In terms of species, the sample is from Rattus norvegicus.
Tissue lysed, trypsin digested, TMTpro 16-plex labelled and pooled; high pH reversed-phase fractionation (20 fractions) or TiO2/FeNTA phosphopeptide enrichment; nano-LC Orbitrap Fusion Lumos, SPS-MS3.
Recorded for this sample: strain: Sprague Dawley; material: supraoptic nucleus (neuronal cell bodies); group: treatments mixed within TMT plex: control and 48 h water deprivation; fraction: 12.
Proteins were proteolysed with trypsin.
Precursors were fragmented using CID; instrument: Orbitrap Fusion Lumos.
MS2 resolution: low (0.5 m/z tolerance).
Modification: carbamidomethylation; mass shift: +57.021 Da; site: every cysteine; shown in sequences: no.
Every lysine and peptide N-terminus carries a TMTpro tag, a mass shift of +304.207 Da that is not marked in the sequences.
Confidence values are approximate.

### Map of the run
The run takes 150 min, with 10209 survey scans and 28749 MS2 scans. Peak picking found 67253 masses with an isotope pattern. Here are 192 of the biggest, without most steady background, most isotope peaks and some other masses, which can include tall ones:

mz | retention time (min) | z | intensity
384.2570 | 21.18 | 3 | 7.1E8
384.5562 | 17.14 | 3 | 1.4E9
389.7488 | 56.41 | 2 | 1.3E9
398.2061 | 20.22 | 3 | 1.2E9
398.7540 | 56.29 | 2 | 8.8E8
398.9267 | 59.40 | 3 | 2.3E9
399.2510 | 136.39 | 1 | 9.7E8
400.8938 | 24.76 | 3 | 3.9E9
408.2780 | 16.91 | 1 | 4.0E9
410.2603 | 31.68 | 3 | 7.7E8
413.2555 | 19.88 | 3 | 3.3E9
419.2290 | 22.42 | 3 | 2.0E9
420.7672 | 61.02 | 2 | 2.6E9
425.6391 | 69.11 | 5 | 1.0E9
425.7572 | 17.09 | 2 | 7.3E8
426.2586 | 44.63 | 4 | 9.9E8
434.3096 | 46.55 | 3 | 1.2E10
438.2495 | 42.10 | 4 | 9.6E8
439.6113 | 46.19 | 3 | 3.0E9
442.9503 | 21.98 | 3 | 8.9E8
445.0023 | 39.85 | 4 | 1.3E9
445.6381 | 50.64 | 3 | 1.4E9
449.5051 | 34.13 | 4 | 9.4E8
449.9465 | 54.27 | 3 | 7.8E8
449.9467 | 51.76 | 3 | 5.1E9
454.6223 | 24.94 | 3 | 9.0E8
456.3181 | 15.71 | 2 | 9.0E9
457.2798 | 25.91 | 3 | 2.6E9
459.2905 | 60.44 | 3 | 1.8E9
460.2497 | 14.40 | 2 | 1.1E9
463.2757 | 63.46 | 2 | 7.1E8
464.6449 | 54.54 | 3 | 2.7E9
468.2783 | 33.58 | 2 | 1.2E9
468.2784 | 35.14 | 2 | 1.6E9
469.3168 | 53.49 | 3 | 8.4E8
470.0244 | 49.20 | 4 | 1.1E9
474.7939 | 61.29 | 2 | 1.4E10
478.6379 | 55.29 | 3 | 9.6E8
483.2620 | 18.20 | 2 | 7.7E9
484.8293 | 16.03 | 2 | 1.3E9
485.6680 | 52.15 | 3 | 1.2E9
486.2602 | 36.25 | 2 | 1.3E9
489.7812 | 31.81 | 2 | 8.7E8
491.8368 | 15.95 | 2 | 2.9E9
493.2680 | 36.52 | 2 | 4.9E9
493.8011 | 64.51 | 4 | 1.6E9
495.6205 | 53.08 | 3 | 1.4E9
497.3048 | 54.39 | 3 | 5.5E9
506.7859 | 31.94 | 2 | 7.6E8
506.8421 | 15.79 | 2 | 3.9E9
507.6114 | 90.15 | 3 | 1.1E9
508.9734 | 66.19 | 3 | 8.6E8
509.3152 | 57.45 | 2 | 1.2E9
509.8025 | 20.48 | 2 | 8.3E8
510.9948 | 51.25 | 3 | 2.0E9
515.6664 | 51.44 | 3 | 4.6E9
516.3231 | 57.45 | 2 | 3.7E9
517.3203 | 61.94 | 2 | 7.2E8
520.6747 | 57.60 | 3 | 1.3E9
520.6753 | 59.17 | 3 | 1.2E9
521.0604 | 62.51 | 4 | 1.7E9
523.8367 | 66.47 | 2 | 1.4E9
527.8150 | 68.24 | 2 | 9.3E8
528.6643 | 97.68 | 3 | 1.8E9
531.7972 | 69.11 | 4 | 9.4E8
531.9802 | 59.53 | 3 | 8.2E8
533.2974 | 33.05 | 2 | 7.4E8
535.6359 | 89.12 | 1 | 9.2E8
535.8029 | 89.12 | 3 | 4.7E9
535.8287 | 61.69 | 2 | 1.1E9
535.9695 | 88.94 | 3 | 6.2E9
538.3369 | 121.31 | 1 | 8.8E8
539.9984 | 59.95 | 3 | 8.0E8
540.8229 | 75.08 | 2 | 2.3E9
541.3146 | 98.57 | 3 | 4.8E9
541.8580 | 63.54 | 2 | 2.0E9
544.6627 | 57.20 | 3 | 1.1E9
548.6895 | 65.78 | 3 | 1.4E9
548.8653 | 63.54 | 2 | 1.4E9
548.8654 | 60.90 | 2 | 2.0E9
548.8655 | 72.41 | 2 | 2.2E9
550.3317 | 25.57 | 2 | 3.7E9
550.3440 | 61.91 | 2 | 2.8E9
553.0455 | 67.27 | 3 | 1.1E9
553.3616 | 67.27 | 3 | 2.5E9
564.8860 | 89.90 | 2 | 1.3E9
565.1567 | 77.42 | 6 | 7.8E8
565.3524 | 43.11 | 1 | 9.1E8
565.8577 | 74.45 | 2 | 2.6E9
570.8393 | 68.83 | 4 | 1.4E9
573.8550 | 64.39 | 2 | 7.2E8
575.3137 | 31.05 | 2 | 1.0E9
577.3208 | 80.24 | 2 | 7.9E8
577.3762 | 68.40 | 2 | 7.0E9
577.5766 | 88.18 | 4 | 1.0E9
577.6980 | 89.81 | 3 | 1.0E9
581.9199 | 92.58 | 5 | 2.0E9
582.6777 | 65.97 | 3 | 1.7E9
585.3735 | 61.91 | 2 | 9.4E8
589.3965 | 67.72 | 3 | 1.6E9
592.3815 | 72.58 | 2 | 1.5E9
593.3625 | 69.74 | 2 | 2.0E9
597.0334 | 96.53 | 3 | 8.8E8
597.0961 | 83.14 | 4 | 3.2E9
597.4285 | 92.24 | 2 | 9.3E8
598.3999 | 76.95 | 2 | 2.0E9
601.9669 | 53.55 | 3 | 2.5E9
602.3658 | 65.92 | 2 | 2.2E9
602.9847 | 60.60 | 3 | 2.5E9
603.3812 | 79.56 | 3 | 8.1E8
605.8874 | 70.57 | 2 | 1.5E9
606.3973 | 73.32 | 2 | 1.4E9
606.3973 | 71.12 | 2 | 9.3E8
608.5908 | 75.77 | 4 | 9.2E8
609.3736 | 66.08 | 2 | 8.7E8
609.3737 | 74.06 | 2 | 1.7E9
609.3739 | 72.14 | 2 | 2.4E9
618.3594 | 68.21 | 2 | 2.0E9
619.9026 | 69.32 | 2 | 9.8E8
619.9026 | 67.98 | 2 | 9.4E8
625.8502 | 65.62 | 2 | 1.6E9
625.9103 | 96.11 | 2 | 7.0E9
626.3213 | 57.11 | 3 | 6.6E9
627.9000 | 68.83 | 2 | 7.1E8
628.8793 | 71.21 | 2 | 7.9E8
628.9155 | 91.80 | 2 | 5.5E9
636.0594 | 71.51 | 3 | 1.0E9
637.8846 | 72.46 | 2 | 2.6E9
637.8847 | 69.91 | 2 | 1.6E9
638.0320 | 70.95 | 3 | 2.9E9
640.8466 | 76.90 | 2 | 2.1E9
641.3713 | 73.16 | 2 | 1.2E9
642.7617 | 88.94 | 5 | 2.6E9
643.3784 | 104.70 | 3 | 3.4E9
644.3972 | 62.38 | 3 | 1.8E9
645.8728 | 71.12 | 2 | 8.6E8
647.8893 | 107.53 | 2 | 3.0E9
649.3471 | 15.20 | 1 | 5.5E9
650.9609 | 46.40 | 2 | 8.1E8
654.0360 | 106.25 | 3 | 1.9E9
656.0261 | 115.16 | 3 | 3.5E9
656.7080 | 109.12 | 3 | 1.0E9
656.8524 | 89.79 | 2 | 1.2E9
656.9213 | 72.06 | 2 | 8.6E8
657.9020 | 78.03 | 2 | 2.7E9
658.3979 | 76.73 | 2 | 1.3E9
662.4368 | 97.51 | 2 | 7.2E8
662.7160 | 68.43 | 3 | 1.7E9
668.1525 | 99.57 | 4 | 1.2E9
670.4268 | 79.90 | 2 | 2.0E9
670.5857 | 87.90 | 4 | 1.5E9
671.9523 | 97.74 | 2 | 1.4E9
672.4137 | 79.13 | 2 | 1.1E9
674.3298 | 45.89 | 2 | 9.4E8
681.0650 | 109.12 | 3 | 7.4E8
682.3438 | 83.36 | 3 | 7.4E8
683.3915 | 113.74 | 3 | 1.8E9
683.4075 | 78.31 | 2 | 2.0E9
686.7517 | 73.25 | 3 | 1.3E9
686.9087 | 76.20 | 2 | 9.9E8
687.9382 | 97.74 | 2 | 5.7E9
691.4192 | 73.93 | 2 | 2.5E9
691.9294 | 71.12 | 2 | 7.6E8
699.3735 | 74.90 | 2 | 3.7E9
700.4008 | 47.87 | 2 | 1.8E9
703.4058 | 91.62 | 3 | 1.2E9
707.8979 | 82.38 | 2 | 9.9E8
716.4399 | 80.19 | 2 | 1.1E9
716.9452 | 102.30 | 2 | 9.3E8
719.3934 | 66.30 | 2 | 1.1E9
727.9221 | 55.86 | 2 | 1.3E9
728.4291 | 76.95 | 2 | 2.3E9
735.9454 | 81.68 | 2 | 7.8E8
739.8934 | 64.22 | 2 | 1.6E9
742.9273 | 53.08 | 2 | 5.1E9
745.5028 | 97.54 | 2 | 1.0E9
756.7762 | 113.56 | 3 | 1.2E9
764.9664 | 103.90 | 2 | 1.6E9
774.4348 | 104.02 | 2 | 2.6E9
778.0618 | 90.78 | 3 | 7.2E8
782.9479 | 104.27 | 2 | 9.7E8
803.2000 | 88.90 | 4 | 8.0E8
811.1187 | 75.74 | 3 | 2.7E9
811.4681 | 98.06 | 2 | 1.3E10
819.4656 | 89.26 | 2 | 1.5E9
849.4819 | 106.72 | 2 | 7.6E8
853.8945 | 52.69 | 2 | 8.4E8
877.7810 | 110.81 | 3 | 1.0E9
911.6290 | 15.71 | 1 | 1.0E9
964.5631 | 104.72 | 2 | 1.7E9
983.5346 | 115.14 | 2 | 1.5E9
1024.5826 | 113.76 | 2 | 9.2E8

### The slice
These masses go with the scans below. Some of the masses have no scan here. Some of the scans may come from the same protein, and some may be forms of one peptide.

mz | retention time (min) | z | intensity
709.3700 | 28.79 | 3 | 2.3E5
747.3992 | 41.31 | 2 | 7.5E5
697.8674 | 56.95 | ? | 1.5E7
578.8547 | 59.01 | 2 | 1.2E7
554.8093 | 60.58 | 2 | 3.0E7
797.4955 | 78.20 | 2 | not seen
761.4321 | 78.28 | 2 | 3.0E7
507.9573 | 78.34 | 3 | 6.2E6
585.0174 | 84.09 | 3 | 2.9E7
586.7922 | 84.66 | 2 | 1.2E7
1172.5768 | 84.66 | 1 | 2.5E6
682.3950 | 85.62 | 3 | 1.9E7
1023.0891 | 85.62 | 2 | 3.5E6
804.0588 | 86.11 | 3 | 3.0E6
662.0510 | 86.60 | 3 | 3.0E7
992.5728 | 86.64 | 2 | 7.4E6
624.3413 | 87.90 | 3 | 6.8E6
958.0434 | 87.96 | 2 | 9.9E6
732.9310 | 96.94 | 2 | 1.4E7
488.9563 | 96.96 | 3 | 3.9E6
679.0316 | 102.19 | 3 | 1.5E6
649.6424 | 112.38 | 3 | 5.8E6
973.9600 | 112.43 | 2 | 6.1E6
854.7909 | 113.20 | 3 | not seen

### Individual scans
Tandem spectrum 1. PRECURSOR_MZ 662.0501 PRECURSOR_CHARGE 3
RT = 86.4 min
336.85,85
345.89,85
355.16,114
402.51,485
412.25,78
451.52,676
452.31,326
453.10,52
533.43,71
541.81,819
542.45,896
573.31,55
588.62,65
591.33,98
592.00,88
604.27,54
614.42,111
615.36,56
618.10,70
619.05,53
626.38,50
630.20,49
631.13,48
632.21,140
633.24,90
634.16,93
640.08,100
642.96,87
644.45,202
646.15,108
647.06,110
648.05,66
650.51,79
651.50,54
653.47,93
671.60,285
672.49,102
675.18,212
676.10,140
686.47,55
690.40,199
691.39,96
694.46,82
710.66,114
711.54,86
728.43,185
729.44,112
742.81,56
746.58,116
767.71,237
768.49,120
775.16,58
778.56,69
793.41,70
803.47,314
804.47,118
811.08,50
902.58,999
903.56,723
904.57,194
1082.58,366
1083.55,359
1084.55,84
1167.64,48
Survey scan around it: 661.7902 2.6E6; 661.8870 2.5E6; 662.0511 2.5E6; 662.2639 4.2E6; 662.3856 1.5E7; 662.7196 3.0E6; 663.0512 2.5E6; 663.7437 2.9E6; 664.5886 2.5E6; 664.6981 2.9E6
Fragment annotation: 614.42 (y(2) +YK), 728.43 (y(4) +GG), 1082.58 (y(7) +PEQ), 541.81 (y(7)²⁺), 690.40 (b(5)), 345.89 (b(5)²⁺), 803.47 (b(6) +L), 902.58 (b(7) +V), 653.47 (y(3)-H2O), 573.31 (b(4)-H2O), 451.52 (y(1) or b(7)²⁺), 591.33 (b(4) or y(8)²⁺), 767.71 (b(13)²⁺ or y(12)-H2O²⁺), 615.36 (y(2) 13C), 691.39 (b(5) 13C), 729.44 (y(4) 13C), 804.47 (b(6) 13C), 903.56 (b(7) 13C)
Assignment: GAASVLVPEQGGYK (confidence 99%)
Source protein: TNF receptor-associated factor (Traf3, A0A0G2K7X2)

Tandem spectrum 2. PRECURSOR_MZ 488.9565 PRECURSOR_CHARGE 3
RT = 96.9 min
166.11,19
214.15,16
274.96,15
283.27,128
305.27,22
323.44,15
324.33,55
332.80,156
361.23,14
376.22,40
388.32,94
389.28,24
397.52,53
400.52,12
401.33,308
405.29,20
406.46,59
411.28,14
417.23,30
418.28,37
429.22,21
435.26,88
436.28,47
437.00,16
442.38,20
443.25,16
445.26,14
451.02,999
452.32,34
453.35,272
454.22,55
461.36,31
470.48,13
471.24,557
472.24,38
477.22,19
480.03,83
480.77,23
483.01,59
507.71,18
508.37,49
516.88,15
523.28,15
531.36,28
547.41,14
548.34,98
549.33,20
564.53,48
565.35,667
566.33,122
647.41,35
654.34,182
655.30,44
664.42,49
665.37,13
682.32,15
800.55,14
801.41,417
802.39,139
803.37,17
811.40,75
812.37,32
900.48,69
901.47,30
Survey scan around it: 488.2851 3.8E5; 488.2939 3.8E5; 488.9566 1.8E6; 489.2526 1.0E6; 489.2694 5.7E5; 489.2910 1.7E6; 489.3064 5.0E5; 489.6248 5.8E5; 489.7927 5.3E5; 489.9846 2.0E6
Fragment annotation: 565.35 (y(2) +NK), 283.27 (y(2)²⁺), 664.42 (y(3) +V), 332.80 (y(3)²⁺), 811.40 (y(4) +F), 406.46 (y(4)²⁺), 376.22 (b(1) +A), 654.34 (b(3) +FM), 801.41 (b(4) +F), 401.33 (b(4)²⁺), 900.48 (b(5) +V), 451.02 (b(5)²⁺), 548.34 (y(2)-NH3), 647.41 (y(3)-NH3), 549.33 (y(2)-NH3 13C), 566.33 (y(2) 13C), 655.30 (b(3) 13C), 665.37 (y(3) 13C), 802.39 (b(4) 13C), 812.37 (y(4) 13C), 901.47 (b(5) 13C)
Assignment: AFMFVNK (confidence 99%)
Source protein: Spartin (Spart, E9PT90)

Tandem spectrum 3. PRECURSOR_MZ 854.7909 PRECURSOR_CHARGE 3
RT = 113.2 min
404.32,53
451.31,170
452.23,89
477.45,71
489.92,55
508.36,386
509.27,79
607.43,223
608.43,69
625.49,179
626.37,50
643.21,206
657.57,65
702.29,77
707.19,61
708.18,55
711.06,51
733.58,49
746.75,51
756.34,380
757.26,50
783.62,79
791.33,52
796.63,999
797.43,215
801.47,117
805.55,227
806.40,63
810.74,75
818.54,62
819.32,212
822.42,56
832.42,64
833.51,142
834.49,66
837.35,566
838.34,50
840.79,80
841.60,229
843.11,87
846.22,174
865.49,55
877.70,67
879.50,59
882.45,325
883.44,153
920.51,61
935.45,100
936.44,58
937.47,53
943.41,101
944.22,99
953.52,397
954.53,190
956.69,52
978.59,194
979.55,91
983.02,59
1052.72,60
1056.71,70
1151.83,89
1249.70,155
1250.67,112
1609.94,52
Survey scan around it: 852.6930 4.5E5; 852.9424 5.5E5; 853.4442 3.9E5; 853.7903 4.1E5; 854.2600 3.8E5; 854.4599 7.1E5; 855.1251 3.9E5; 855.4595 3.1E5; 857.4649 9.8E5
Fragment annotation: 451.31 (y(1) +K), 508.36 (y(2) +G), 607.43 (y(3) +V), 882.45 (y(5) +N[+0.9840]C), 953.52 (y(6) +A), 477.45 (y(6)²⁺), 657.57 (y(9)²⁺ +CTV), 404.32 (b(1) +V), 879.50 (b(5)), 1249.70 (b(9)), 625.49 (b(9)²⁺), 756.34 (b(11)²⁺ +CT), 1609.94 (b(12) +V), 805.55 (b(12)²⁺), 840.79 (b(13)²⁺ +A), 1056.71 (b(17)²⁺), 865.49 (y(5)-NH3), 935.45 (y(6)-H2O), 833.51 (y(13)-H2O²⁺), 796.63 (b(12)-H2O²⁺), 978.59 (b(6) or b(15)²⁺), 509.27 (y(2) 13C), 608.43 (y(3) 13C), 883.44 (y(5) 13C), 954.53 (y(6) 13C), 1250.67 (b(9) 13C)
Assignment: VSQFLVDGVCTVAN[+0.9840]CVGK (confidence 95%)
Source protein: Spartin (Spart, E9PT90)

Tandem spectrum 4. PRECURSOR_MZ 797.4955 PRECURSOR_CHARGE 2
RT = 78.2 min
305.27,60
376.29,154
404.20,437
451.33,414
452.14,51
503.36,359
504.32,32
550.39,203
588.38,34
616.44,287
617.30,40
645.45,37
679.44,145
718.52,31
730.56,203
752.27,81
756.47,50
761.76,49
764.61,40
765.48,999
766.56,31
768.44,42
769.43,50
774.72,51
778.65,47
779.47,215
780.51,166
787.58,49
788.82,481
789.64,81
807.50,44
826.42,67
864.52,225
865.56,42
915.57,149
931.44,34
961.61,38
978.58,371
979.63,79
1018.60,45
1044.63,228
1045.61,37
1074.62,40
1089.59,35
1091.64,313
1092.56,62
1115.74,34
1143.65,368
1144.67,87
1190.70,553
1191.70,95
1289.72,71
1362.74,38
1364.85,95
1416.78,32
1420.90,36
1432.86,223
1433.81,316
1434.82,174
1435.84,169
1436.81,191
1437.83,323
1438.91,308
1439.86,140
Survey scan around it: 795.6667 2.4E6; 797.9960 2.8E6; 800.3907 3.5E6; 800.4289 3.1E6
Fragment annotation: 451.33 (y(1) +K), 550.39 (y(2) +V), 679.44 (y(3) +E), 807.50 (y(4) +Q), 864.52 (y(5) +G), 978.58 (y(6) +N), 1091.64 (y(7) +I), 1190.70 (y(8) +V), 404.20 (b(1) +V), 503.36 (b(2) +V), 616.44 (b(3) +I), 730.56 (b(4) +N), 787.58 (b(5) +G), 915.57 (b(6) +Q), 1044.63 (b(7) +E), 1143.65 (b(8) +V), 961.61 (y(6)-NH3), 1074.62 (y(7)-NH3), 769.43 (b(5)-H2O), 376.29 (a(1)), 588.38 (a(3)), 1115.74 (a(8)), 788.82 (precursor-H2O²⁺), 452.14 (y(1) 13C), 504.32 (b(2) 13C), 617.30 (b(3) 13C), 865.56 (y(5) 13C), 979.63 (y(6) 13C), 1045.61 (b(7) 13C), 1092.56 (y(7) 13C), 1144.67 (b(8) 13C), 1191.70 (y(8) 13C)
Assignment: VVINGQEVK (confidence 99%)
Source protein: Leukotriene A-4 hydrolase (Lta4h, P30349)

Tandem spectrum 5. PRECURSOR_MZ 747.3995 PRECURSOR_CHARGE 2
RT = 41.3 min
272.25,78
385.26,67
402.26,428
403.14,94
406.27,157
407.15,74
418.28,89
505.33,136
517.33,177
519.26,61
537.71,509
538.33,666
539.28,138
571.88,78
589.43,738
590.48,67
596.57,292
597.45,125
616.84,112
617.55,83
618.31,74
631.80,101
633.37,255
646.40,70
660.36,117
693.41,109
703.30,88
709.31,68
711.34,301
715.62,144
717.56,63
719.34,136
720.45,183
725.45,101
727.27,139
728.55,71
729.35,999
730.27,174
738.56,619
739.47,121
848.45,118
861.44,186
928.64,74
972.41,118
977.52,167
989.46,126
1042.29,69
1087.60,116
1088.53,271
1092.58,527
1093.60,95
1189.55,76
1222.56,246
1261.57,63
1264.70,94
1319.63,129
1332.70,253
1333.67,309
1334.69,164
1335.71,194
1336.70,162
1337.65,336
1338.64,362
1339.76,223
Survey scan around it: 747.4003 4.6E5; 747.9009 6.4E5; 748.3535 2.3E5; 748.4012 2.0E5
Fragment annotation: 402.26 (y(3) +NLR), 517.33 (y(4) +D), 646.40 (y(5) +E), 861.44 (y(7) +SQ), 989.46 (y(8) +Q), 1088.53 (y(9) +V), 406.27 (b(1) +T), 505.33 (b(2) +V), 633.37 (b(3) +Q), 720.45 (b(4) +S), 848.45 (b(5) +Q), 977.52 (b(6) +E), 1092.58 (b(7) +D), 1319.63 (b(9) +NL), 385.26 (y(3)-NH3), 1189.55 (b(8)-NH3), 738.56 (precursor-H2O²⁺), 403.14 (y(3) 13C), 1093.60 (b(7) 13C)
Assignment: TVQSQEDNLR (confidence 99%)
Source protein: Leukotriene A-4 hydrolase (Lta4h, P30349)

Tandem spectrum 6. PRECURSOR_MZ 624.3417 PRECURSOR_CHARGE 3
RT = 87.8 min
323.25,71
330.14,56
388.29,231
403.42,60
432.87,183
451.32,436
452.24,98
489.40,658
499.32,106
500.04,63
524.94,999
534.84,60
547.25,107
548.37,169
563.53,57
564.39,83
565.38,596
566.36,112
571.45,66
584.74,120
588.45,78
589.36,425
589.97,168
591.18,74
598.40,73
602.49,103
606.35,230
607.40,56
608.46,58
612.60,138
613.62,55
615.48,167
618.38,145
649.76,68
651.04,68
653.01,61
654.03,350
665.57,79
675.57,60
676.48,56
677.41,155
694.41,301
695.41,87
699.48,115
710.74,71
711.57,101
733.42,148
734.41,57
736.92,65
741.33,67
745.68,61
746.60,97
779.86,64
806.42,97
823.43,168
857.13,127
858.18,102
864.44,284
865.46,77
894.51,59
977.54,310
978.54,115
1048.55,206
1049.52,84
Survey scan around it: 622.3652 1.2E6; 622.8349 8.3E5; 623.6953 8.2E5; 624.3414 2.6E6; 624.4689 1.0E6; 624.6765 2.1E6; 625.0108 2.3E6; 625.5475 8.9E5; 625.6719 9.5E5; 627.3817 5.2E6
Fragment annotation: 451.32 (y(1) +K), 565.38 (y(2) +N), 694.41 (y(3) +E), 823.43 (y(4) +E), 894.51 (y(5) +A), 733.42 (b(4)), 864.44 (b(5) +M), 432.87 (b(5)²⁺), 977.54 (b(6) +L), 489.40 (b(6)²⁺), 1048.55 (b(7) +A), 524.94 (b(7)²⁺), 589.36 (b(8)²⁺ +E), 654.03 (b(9)²⁺ +E), 547.25 (y(2)-H2O), 548.37 (y(2)-NH3), 677.41 (y(3)-NH3), 806.42 (y(4)-NH3), 606.35 (a(3)), 618.38 (precursor-H2O³⁺), 452.24 (y(1) 13C), 566.36 (y(2) 13C), 695.41 (y(3) 13C), 734.41 (b(4) 13C), 865.46 (b(5) 13C), 978.54 (b(6) 13C), 1049.52 (b(7) 13C)
Assignment: AEEVMLAEENK (confidence 99%)
Source protein: Voltage-dependent R-type calcium channel subunit alpha (Cacna1e, A0ABK0L5J5)

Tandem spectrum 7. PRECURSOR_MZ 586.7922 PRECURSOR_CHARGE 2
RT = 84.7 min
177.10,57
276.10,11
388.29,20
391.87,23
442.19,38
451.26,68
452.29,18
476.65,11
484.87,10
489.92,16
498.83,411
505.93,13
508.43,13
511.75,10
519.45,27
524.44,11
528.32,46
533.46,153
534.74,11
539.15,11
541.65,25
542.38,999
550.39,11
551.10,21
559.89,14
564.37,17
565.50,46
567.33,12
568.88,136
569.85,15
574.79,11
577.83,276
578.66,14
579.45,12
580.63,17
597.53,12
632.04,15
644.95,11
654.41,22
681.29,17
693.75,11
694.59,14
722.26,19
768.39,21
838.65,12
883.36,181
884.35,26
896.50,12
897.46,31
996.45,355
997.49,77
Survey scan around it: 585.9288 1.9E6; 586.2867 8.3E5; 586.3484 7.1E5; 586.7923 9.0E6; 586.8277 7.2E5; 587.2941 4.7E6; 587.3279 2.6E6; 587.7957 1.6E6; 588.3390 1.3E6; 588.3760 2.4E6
Fragment annotation: 177.10 (y(2) +SA), 768.39 (b(4)), 883.36 (b(5) +D), 996.45 (b(6) +L), 577.83 (precursor-H2O²⁺), 884.35 (b(5) 13C), 997.49 (b(6) 13C)
Assignment: FDNSDLSA (confidence 85%) or something else (confidence 15%)
Source protein: Poly(U)-binding-splicing factor PUF60 (Puf60, Q9WV25)

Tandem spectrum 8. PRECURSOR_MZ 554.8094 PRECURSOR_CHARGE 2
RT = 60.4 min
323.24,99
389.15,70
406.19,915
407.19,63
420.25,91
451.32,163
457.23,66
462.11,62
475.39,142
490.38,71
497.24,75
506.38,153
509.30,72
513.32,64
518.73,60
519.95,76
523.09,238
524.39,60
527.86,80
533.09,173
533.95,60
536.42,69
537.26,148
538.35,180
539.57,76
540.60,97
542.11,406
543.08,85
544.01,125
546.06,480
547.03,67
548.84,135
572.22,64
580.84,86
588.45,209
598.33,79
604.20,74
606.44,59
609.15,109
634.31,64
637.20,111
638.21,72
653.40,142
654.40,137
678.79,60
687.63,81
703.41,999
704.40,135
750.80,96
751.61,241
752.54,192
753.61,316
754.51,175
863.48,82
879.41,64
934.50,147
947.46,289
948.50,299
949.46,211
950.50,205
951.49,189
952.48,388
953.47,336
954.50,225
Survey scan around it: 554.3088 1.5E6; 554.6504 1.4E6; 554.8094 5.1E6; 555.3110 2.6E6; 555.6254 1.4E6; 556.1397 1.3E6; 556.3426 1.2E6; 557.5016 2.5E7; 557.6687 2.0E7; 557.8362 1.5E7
Fragment annotation: 406.19 (y(3) +CAR), 634.31 (y(5) +LD), 475.39 (b(2) +GL), 588.45 (b(3) +L), 703.41 (b(4) +D), 863.48 (b(5) +C), 934.50 (b(6) +A), 389.15 (y(3)-NH3), 457.23 (b(2)-H2O), 546.06 (precursor-H2O²⁺), 407.19 (y(3) 13C), 704.40 (b(4) 13C)
Assignment: GLLDCAR (confidence 90%)
Source protein: Calcium-independent mitochondrial carrier protein SCaMC-3L (Slc25a41, B8ZHC9)

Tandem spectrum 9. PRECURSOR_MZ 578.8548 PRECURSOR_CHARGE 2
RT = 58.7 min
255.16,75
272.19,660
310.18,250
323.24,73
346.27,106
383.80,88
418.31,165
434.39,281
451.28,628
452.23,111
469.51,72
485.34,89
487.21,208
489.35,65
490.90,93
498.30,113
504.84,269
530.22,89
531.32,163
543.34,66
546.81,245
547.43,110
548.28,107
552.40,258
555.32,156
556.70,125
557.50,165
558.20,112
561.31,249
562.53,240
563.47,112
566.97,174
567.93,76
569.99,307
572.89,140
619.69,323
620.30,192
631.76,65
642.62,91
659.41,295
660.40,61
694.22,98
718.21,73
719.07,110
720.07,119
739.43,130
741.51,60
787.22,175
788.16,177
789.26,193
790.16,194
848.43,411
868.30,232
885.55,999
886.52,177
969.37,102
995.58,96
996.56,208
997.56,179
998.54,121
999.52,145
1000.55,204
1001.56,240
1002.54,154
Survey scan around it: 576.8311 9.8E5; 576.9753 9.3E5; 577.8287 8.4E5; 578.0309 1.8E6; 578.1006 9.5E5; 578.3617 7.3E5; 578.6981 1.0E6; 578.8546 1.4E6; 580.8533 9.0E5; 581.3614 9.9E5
Fragment annotation: 272.19 (y(2) +PR), 498.30 (y(4) +PE), 739.43 (y(6) +IQ), 418.31 (b(1) +L), 531.32 (b(2) +I), 659.41 (b(3) +Q), 885.55 (b(5) +PE), 255.16 (y(2)-NH3), 569.99 (precursor-H2O²⁺), 660.40 (b(3) 13C), 886.52 (b(5) 13C)
Assignment: LIQPEPR (confidence 70%) or something else (confidence 30%)
Source protein: Tensin 1 (Tns1, A0A8I6AQ89), if the peptide is right

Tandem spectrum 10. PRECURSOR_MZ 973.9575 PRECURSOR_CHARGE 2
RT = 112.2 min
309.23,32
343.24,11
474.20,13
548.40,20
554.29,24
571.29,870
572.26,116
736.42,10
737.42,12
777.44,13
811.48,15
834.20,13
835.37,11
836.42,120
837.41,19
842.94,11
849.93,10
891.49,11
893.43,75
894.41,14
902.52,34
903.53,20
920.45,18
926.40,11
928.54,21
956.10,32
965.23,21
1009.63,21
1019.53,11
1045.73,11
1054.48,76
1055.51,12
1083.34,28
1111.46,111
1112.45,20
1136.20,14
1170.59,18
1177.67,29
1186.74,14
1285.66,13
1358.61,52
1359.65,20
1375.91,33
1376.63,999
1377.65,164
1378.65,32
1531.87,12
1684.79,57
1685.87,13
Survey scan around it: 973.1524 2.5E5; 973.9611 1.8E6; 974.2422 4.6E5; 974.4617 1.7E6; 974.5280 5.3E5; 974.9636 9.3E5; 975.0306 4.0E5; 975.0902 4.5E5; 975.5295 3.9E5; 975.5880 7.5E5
Fragment annotation: 474.20 (y(4)), 571.29 (y(5) +P), 836.42 (y(8) +PPA), 893.43 (y(9) +G), 926.40 (b(5)), 1054.48 (b(6) +Q), 1111.46 (b(7) +G), 1376.63 (b(10) +PPA), 1684.79 (b(13) +PPN), 554.29 (y(5)-NH3), 1358.61 (b(10)-H2O), 572.26 (y(5) 13C), 837.41 (y(8) 13C), 894.41 (y(9) 13C), 1055.51 (b(6) 13C), 1112.45 (b(7) 13C), 1377.65 (b(10) 13C), 1685.87 (b(13) 13C)
Assignment: FEDDDQGPPAPPNPF (confidence 99%)
Source protein: Gamma-adducin (Add3, Q62847)

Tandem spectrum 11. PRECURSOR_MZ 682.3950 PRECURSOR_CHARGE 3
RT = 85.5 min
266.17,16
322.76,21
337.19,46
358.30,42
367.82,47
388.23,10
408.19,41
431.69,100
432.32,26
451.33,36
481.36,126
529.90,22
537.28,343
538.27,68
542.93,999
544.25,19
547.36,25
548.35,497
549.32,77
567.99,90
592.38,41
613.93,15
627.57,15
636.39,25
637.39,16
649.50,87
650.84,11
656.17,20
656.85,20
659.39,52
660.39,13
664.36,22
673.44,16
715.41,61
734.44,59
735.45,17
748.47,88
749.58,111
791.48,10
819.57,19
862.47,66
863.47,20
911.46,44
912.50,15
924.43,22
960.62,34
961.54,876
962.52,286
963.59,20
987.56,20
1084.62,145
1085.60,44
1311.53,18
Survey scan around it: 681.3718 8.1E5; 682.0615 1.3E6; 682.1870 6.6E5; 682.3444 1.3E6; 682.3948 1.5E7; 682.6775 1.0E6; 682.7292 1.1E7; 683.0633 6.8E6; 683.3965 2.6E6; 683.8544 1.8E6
Fragment annotation: 451.33 (y(1) +K), 548.35 (y(2) +P), 748.47 (y(4) +AE), 987.56 (y(7) +PAA), 1084.62 (y(8) +P), 542.93 (y(8)²⁺), 592.38 (y(9)²⁺ +V), 715.41 (b(5)), 862.47 (b(6) +F), 431.69 (b(6)²⁺), 961.54 (b(7) +V), 481.36 (b(7)²⁺), 529.90 (b(8)²⁺ +P), 649.50 (b(11)²⁺ +PAA), 749.58 (b(13)²⁺ +AE), 659.39 (y(3)-H2O), 656.85 (y(10)-H2O²⁺), 549.32 (y(2) 13C), 660.39 (y(3)-H2O 13C), 863.47 (b(6) 13C), 962.52 (b(7) 13C), 1085.60 (y(8) 13C)
Assignment: GPNAAFVPPAAAEPK (confidence 99%)
Source protein: Proto-oncogene tyrosine-protein kinase Src (Src, Q9WUD9)

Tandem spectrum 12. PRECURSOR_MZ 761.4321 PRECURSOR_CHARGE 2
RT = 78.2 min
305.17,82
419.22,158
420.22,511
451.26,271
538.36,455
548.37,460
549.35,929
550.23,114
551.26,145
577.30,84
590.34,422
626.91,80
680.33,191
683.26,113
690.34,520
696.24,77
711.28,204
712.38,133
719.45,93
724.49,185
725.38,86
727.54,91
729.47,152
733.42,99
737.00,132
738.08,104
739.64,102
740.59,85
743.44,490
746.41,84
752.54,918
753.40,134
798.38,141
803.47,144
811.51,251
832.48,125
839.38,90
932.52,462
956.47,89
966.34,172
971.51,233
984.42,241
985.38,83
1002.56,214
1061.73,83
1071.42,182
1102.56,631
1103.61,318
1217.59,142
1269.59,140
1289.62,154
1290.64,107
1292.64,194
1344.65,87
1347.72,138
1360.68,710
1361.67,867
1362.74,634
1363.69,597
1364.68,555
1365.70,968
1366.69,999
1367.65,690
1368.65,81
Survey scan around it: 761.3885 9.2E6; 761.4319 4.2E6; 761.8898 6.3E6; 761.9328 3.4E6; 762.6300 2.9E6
Fragment annotation: 590.34 (y(5)), 719.45 (y(6) +E), 832.48 (y(7) +L), 1002.56 (y(9) +GL), 1103.61 (y(10) +T), 419.22 (b(1) +N), 577.30 (b(3) +TG), 690.34 (b(4) +L), 803.47 (b(5) +L), 932.52 (b(6) +E), 1347.72 (b(10)), 549.35 (a(3)), 752.54 (precursor-H2O²⁺)
Assignment: NTGLLESQLSR (confidence 99%)
Source protein: TNF receptor-associated factor (Traf3, A0A0G2K7X2)

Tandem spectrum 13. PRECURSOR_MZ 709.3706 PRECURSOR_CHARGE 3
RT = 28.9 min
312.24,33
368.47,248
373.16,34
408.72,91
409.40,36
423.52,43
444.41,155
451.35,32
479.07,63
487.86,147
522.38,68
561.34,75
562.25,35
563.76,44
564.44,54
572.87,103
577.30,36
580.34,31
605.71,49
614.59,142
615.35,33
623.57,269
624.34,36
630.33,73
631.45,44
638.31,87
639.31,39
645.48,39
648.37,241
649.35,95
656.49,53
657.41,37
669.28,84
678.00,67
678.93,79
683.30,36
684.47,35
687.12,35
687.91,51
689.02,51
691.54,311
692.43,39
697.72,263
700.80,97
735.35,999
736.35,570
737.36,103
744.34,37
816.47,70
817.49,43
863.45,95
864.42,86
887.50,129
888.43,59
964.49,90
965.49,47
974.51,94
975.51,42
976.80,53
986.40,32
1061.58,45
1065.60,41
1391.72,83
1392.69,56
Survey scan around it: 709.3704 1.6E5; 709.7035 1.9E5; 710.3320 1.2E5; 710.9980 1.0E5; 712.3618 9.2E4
Fragment annotation: 312.24 (y(2) +HR), 638.31 (y(5) +PTQ), 735.35 (y(6) +P), 368.47 (y(6)²⁺), 863.45 (y(7) +Q), 964.49 (y(8) +T), 1065.60 (y(9) +T), 691.54 (y(13)²⁺), 561.34 (b(4)), 648.37 (b(5) +S), 816.47 (b(7) +PA), 408.72 (b(7)²⁺), 887.50 (b(8) +A), 444.41 (b(8)²⁺), 974.51 (b(9) +S), 487.86 (b(9)²⁺), 1061.58 (b(10) +S), 1391.72 (b(13) +TTQ), 630.33 (b(5)-H2O), 572.87 (b(11)-H2O²⁺), 623.57 (b(12)-H2O²⁺), 562.25 (b(4) 13C), 639.31 (y(5) 13C), 649.35 (b(5) 13C), 736.35 (y(6) 13C), 817.49 (b(7) 13C), 888.43 (b(8) 13C), 965.49 (y(8) 13C), 975.51 (b(9) 13C), 1392.69 (b(13) 13C)
Assignment: AGGASPAASSTTQPPTQHR (confidence 99%)
Source protein: Interferon regulatory factor 2 binding protein 1 (Irf2bp1, D4AAZ8)

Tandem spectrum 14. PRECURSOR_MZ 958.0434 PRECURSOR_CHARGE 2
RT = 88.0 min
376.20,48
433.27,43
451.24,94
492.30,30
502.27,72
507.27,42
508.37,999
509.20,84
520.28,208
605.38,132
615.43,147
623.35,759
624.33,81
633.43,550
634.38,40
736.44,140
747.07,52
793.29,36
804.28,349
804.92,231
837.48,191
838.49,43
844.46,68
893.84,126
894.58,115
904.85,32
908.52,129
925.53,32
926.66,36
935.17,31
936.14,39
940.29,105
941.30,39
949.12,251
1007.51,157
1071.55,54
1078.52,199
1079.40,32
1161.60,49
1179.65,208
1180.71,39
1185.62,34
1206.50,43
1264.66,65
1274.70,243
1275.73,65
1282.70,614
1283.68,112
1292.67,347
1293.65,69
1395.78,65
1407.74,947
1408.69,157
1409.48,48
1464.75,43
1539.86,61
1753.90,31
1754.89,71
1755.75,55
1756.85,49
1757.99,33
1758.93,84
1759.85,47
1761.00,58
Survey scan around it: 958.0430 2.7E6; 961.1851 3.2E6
Fragment annotation: 451.24 (y(1) +K), 508.37 (y(2) +G), 623.35 (y(3) +N[+0.9840]), 736.44 (y(4) +I), 837.48 (y(5) +T), 908.52 (y(6) +A), 1071.55 (y(7) +Y), 1185.62 (y(8) +N), 1282.70 (y(9) +P), 1395.78 (y(10) +L), 1539.86 (y(12) +GS), 376.20 (b(1) +A), 520.28 (b(3) +GS), 633.43 (b(4) +L), 844.46 (b(6) +PN), 1007.51 (b(7) +Y), 1078.52 (b(8) +A), 1179.65 (b(9) +T), 1292.67 (b(10) +I), 1407.74 (b(11) +N[+0.9840]), 502.27 (b(3)-H2O), 615.43 (b(4)-H2O), 1161.60 (b(9)-H2O), 1274.70 (b(10)-H2O), 492.30 (a(3)), 605.38 (a(4) or y(3)-H2O), 949.12 (precursor-H2O²⁺), 509.20 (y(2) 13C), 624.33 (y(3) 13C), 634.38 (b(4) 13C), 838.49 (y(5) 13C), 1079.40 (b(8) 13C), 1180.71 (b(9) 13C), 1283.68 (y(9) 13C), 1293.65 (b(10) 13C), 1408.69 (b(11) 13C)
Assignment: AGSLPNYATIN[+0.9840]GK (confidence 99%)
Source protein: Tensin 1 (Tns1, A0A8I6AQ89)

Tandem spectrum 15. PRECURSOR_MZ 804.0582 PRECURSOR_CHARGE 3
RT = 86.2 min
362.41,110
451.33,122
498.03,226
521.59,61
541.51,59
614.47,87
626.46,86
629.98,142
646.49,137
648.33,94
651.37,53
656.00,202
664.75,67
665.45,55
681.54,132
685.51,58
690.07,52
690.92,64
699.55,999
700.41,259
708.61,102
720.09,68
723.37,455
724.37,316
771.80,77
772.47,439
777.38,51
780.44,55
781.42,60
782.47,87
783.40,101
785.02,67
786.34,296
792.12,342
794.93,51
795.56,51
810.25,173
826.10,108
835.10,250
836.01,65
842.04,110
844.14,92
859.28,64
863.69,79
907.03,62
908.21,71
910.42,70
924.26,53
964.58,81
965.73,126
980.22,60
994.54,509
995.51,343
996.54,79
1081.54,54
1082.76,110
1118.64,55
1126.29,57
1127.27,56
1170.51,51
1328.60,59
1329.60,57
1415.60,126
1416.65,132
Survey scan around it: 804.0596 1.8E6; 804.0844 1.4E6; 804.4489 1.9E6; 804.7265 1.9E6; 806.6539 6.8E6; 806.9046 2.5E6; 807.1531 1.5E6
Fragment annotation: 626.46 (y(6)), 723.37 (y(7) +P), 362.41 (y(7)²⁺), 810.25 (y(8) +S), 994.54 (y(10) +PS), 498.03 (y(10)²⁺), 1081.54 (y(11) +S), 541.51 (y(11)²⁺), 781.42 (b(4)), 910.42 (b(5) +E), 1170.51 (b(7) +ME), 614.47 (b(8)²⁺ +G), 1328.60 (b(9) +T), 1415.60 (b(10) +S), 708.61 (b(10)²⁺), 844.14 (b(13)²⁺ +PSS), 1082.76 (b(18)²⁺), 699.55 (b(10)-H2O²⁺), 835.10 (b(13)-H2O²⁺), 995.51 (y(10) 13C), 1329.60 (b(9) 13C), 1416.65 (b(10) 13C)
Assignment: EAFEEMEGTSPSSPPPSVAR with an M+1 precursor (confidence 90%)
Source protein: Tensin 1 (Tns1, A0A8I6AQ89)

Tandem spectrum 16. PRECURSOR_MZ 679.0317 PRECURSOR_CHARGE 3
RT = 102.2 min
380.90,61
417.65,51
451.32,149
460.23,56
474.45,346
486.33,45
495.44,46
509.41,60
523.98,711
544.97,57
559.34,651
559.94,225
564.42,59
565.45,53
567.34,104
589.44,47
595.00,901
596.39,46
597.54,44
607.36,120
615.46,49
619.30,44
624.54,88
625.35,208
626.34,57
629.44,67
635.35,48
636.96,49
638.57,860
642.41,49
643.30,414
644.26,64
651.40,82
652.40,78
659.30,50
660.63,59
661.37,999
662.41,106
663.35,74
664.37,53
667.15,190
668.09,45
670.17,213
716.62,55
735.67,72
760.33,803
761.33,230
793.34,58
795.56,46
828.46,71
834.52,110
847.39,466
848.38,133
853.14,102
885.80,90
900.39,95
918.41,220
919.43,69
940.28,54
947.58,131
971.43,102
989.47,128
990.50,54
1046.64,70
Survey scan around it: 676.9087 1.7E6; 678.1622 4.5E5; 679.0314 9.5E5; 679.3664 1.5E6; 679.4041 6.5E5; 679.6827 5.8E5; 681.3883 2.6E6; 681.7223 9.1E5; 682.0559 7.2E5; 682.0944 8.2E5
Fragment annotation: 760.33 (y(7)), 847.39 (y(8) +S), 918.41 (y(9) +A), 989.47 (y(10) +A), 495.44 (y(10)²⁺), 544.97 (y(11)²⁺ +V), 567.34 (b(2) +DF), 834.52 (b(5) +LPG), 947.58 (b(6) +L), 474.45 (b(6)²⁺), 1046.64 (b(7) +V), 523.98 (b(7)²⁺), 559.34 (b(8)²⁺ +A), 595.00 (b(9)²⁺ +A), 638.57 (b(10)²⁺ +S), 900.39 (y(9)-H2O), 971.43 (y(10)-H2O), 761.33 (y(7) 13C), 848.38 (y(8) 13C), 919.43 (y(9) 13C), 990.50 (y(10) 13C)
Assignment: DFLPGLVAASPGQESSR (confidence 99%)
Source protein: Apoptosis-associated tyrosine kinase (Aatk, A0ABK0M0C0)

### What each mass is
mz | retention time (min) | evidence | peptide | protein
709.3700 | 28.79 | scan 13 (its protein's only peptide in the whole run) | AGGASPAASSTTQPPTQHR | Irf2bp1 (rests on one peptide)
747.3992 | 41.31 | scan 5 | TVQSQEDNLR | Lta4h
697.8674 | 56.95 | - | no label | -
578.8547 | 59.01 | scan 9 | LIQPEPR (uncertain) | Tns1, if the peptide is right
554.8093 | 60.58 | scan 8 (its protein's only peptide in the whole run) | GLLDCAR | Slc25a41 (rests on one peptide)
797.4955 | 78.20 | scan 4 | VVINGQEVK | Lta4h
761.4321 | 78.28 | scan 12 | NTGLLESQLSR | Traf3
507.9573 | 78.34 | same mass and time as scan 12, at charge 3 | NTGLLESQLSR | Traf3
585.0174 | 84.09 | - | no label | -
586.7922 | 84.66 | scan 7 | FDNSDLSA | Puf60
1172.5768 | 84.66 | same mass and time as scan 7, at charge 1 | FDNSDLSA | Puf60
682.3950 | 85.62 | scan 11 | GPNAAFVPPAAAEPK | Src
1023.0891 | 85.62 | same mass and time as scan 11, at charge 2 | GPNAAFVPPAAAEPK | Src
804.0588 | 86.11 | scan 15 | EAFEEMEGTSPSSPPPSVAR with an M+1 precursor | Tns1
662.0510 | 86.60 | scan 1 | GAASVLVPEQGGYK | Traf3
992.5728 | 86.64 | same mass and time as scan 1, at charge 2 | GAASVLVPEQGGYK | Traf3
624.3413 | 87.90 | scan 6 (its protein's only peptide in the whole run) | AEEVMLAEENK | Cacna1e (rests on one peptide)
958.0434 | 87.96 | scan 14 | AGSLPNYATIN[+0.9840]GK | Tns1
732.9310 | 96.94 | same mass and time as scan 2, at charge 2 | AFMFVNK | Spart
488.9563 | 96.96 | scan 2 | AFMFVNK | Spart
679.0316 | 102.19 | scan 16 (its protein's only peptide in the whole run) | DFLPGLVAASPGQESSR | Aatk (rests on one peptide)
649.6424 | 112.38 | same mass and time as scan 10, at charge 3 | FEDDDQGPPAPPNPF | Add3
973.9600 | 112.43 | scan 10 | FEDDDQGPPAPPNPF | Add3
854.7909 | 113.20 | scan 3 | VSQFLVDGVCTVAN[+0.9840]CVGK | Spart

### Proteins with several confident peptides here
- Scans 1 and 12: 2 peptides of TNF receptor-associated factor (Traf3, A0A0G2K7X2). These scans cover residues 69-82 and 419-429 of its 610 residues.
- Scans 2 and 3: 2 peptides of Spartin (Spart, E9PT90). These scans cover residues 31-37 and 505-522 of its 682 residues.
- Scans 4 and 5: 2 peptides of Leukotriene A-4 hydrolase (Lta4h, P30349). These scans cover residues 42-51 and 65-73 of its 611 residues.
- Scans 14 and 15: 2 peptides of Tensin 1 (Tns1, A0A8I6AQ89). These scans cover residues 1105-1124 and 1538-1550 of its 1876 residues. Scan 9 may belong here too.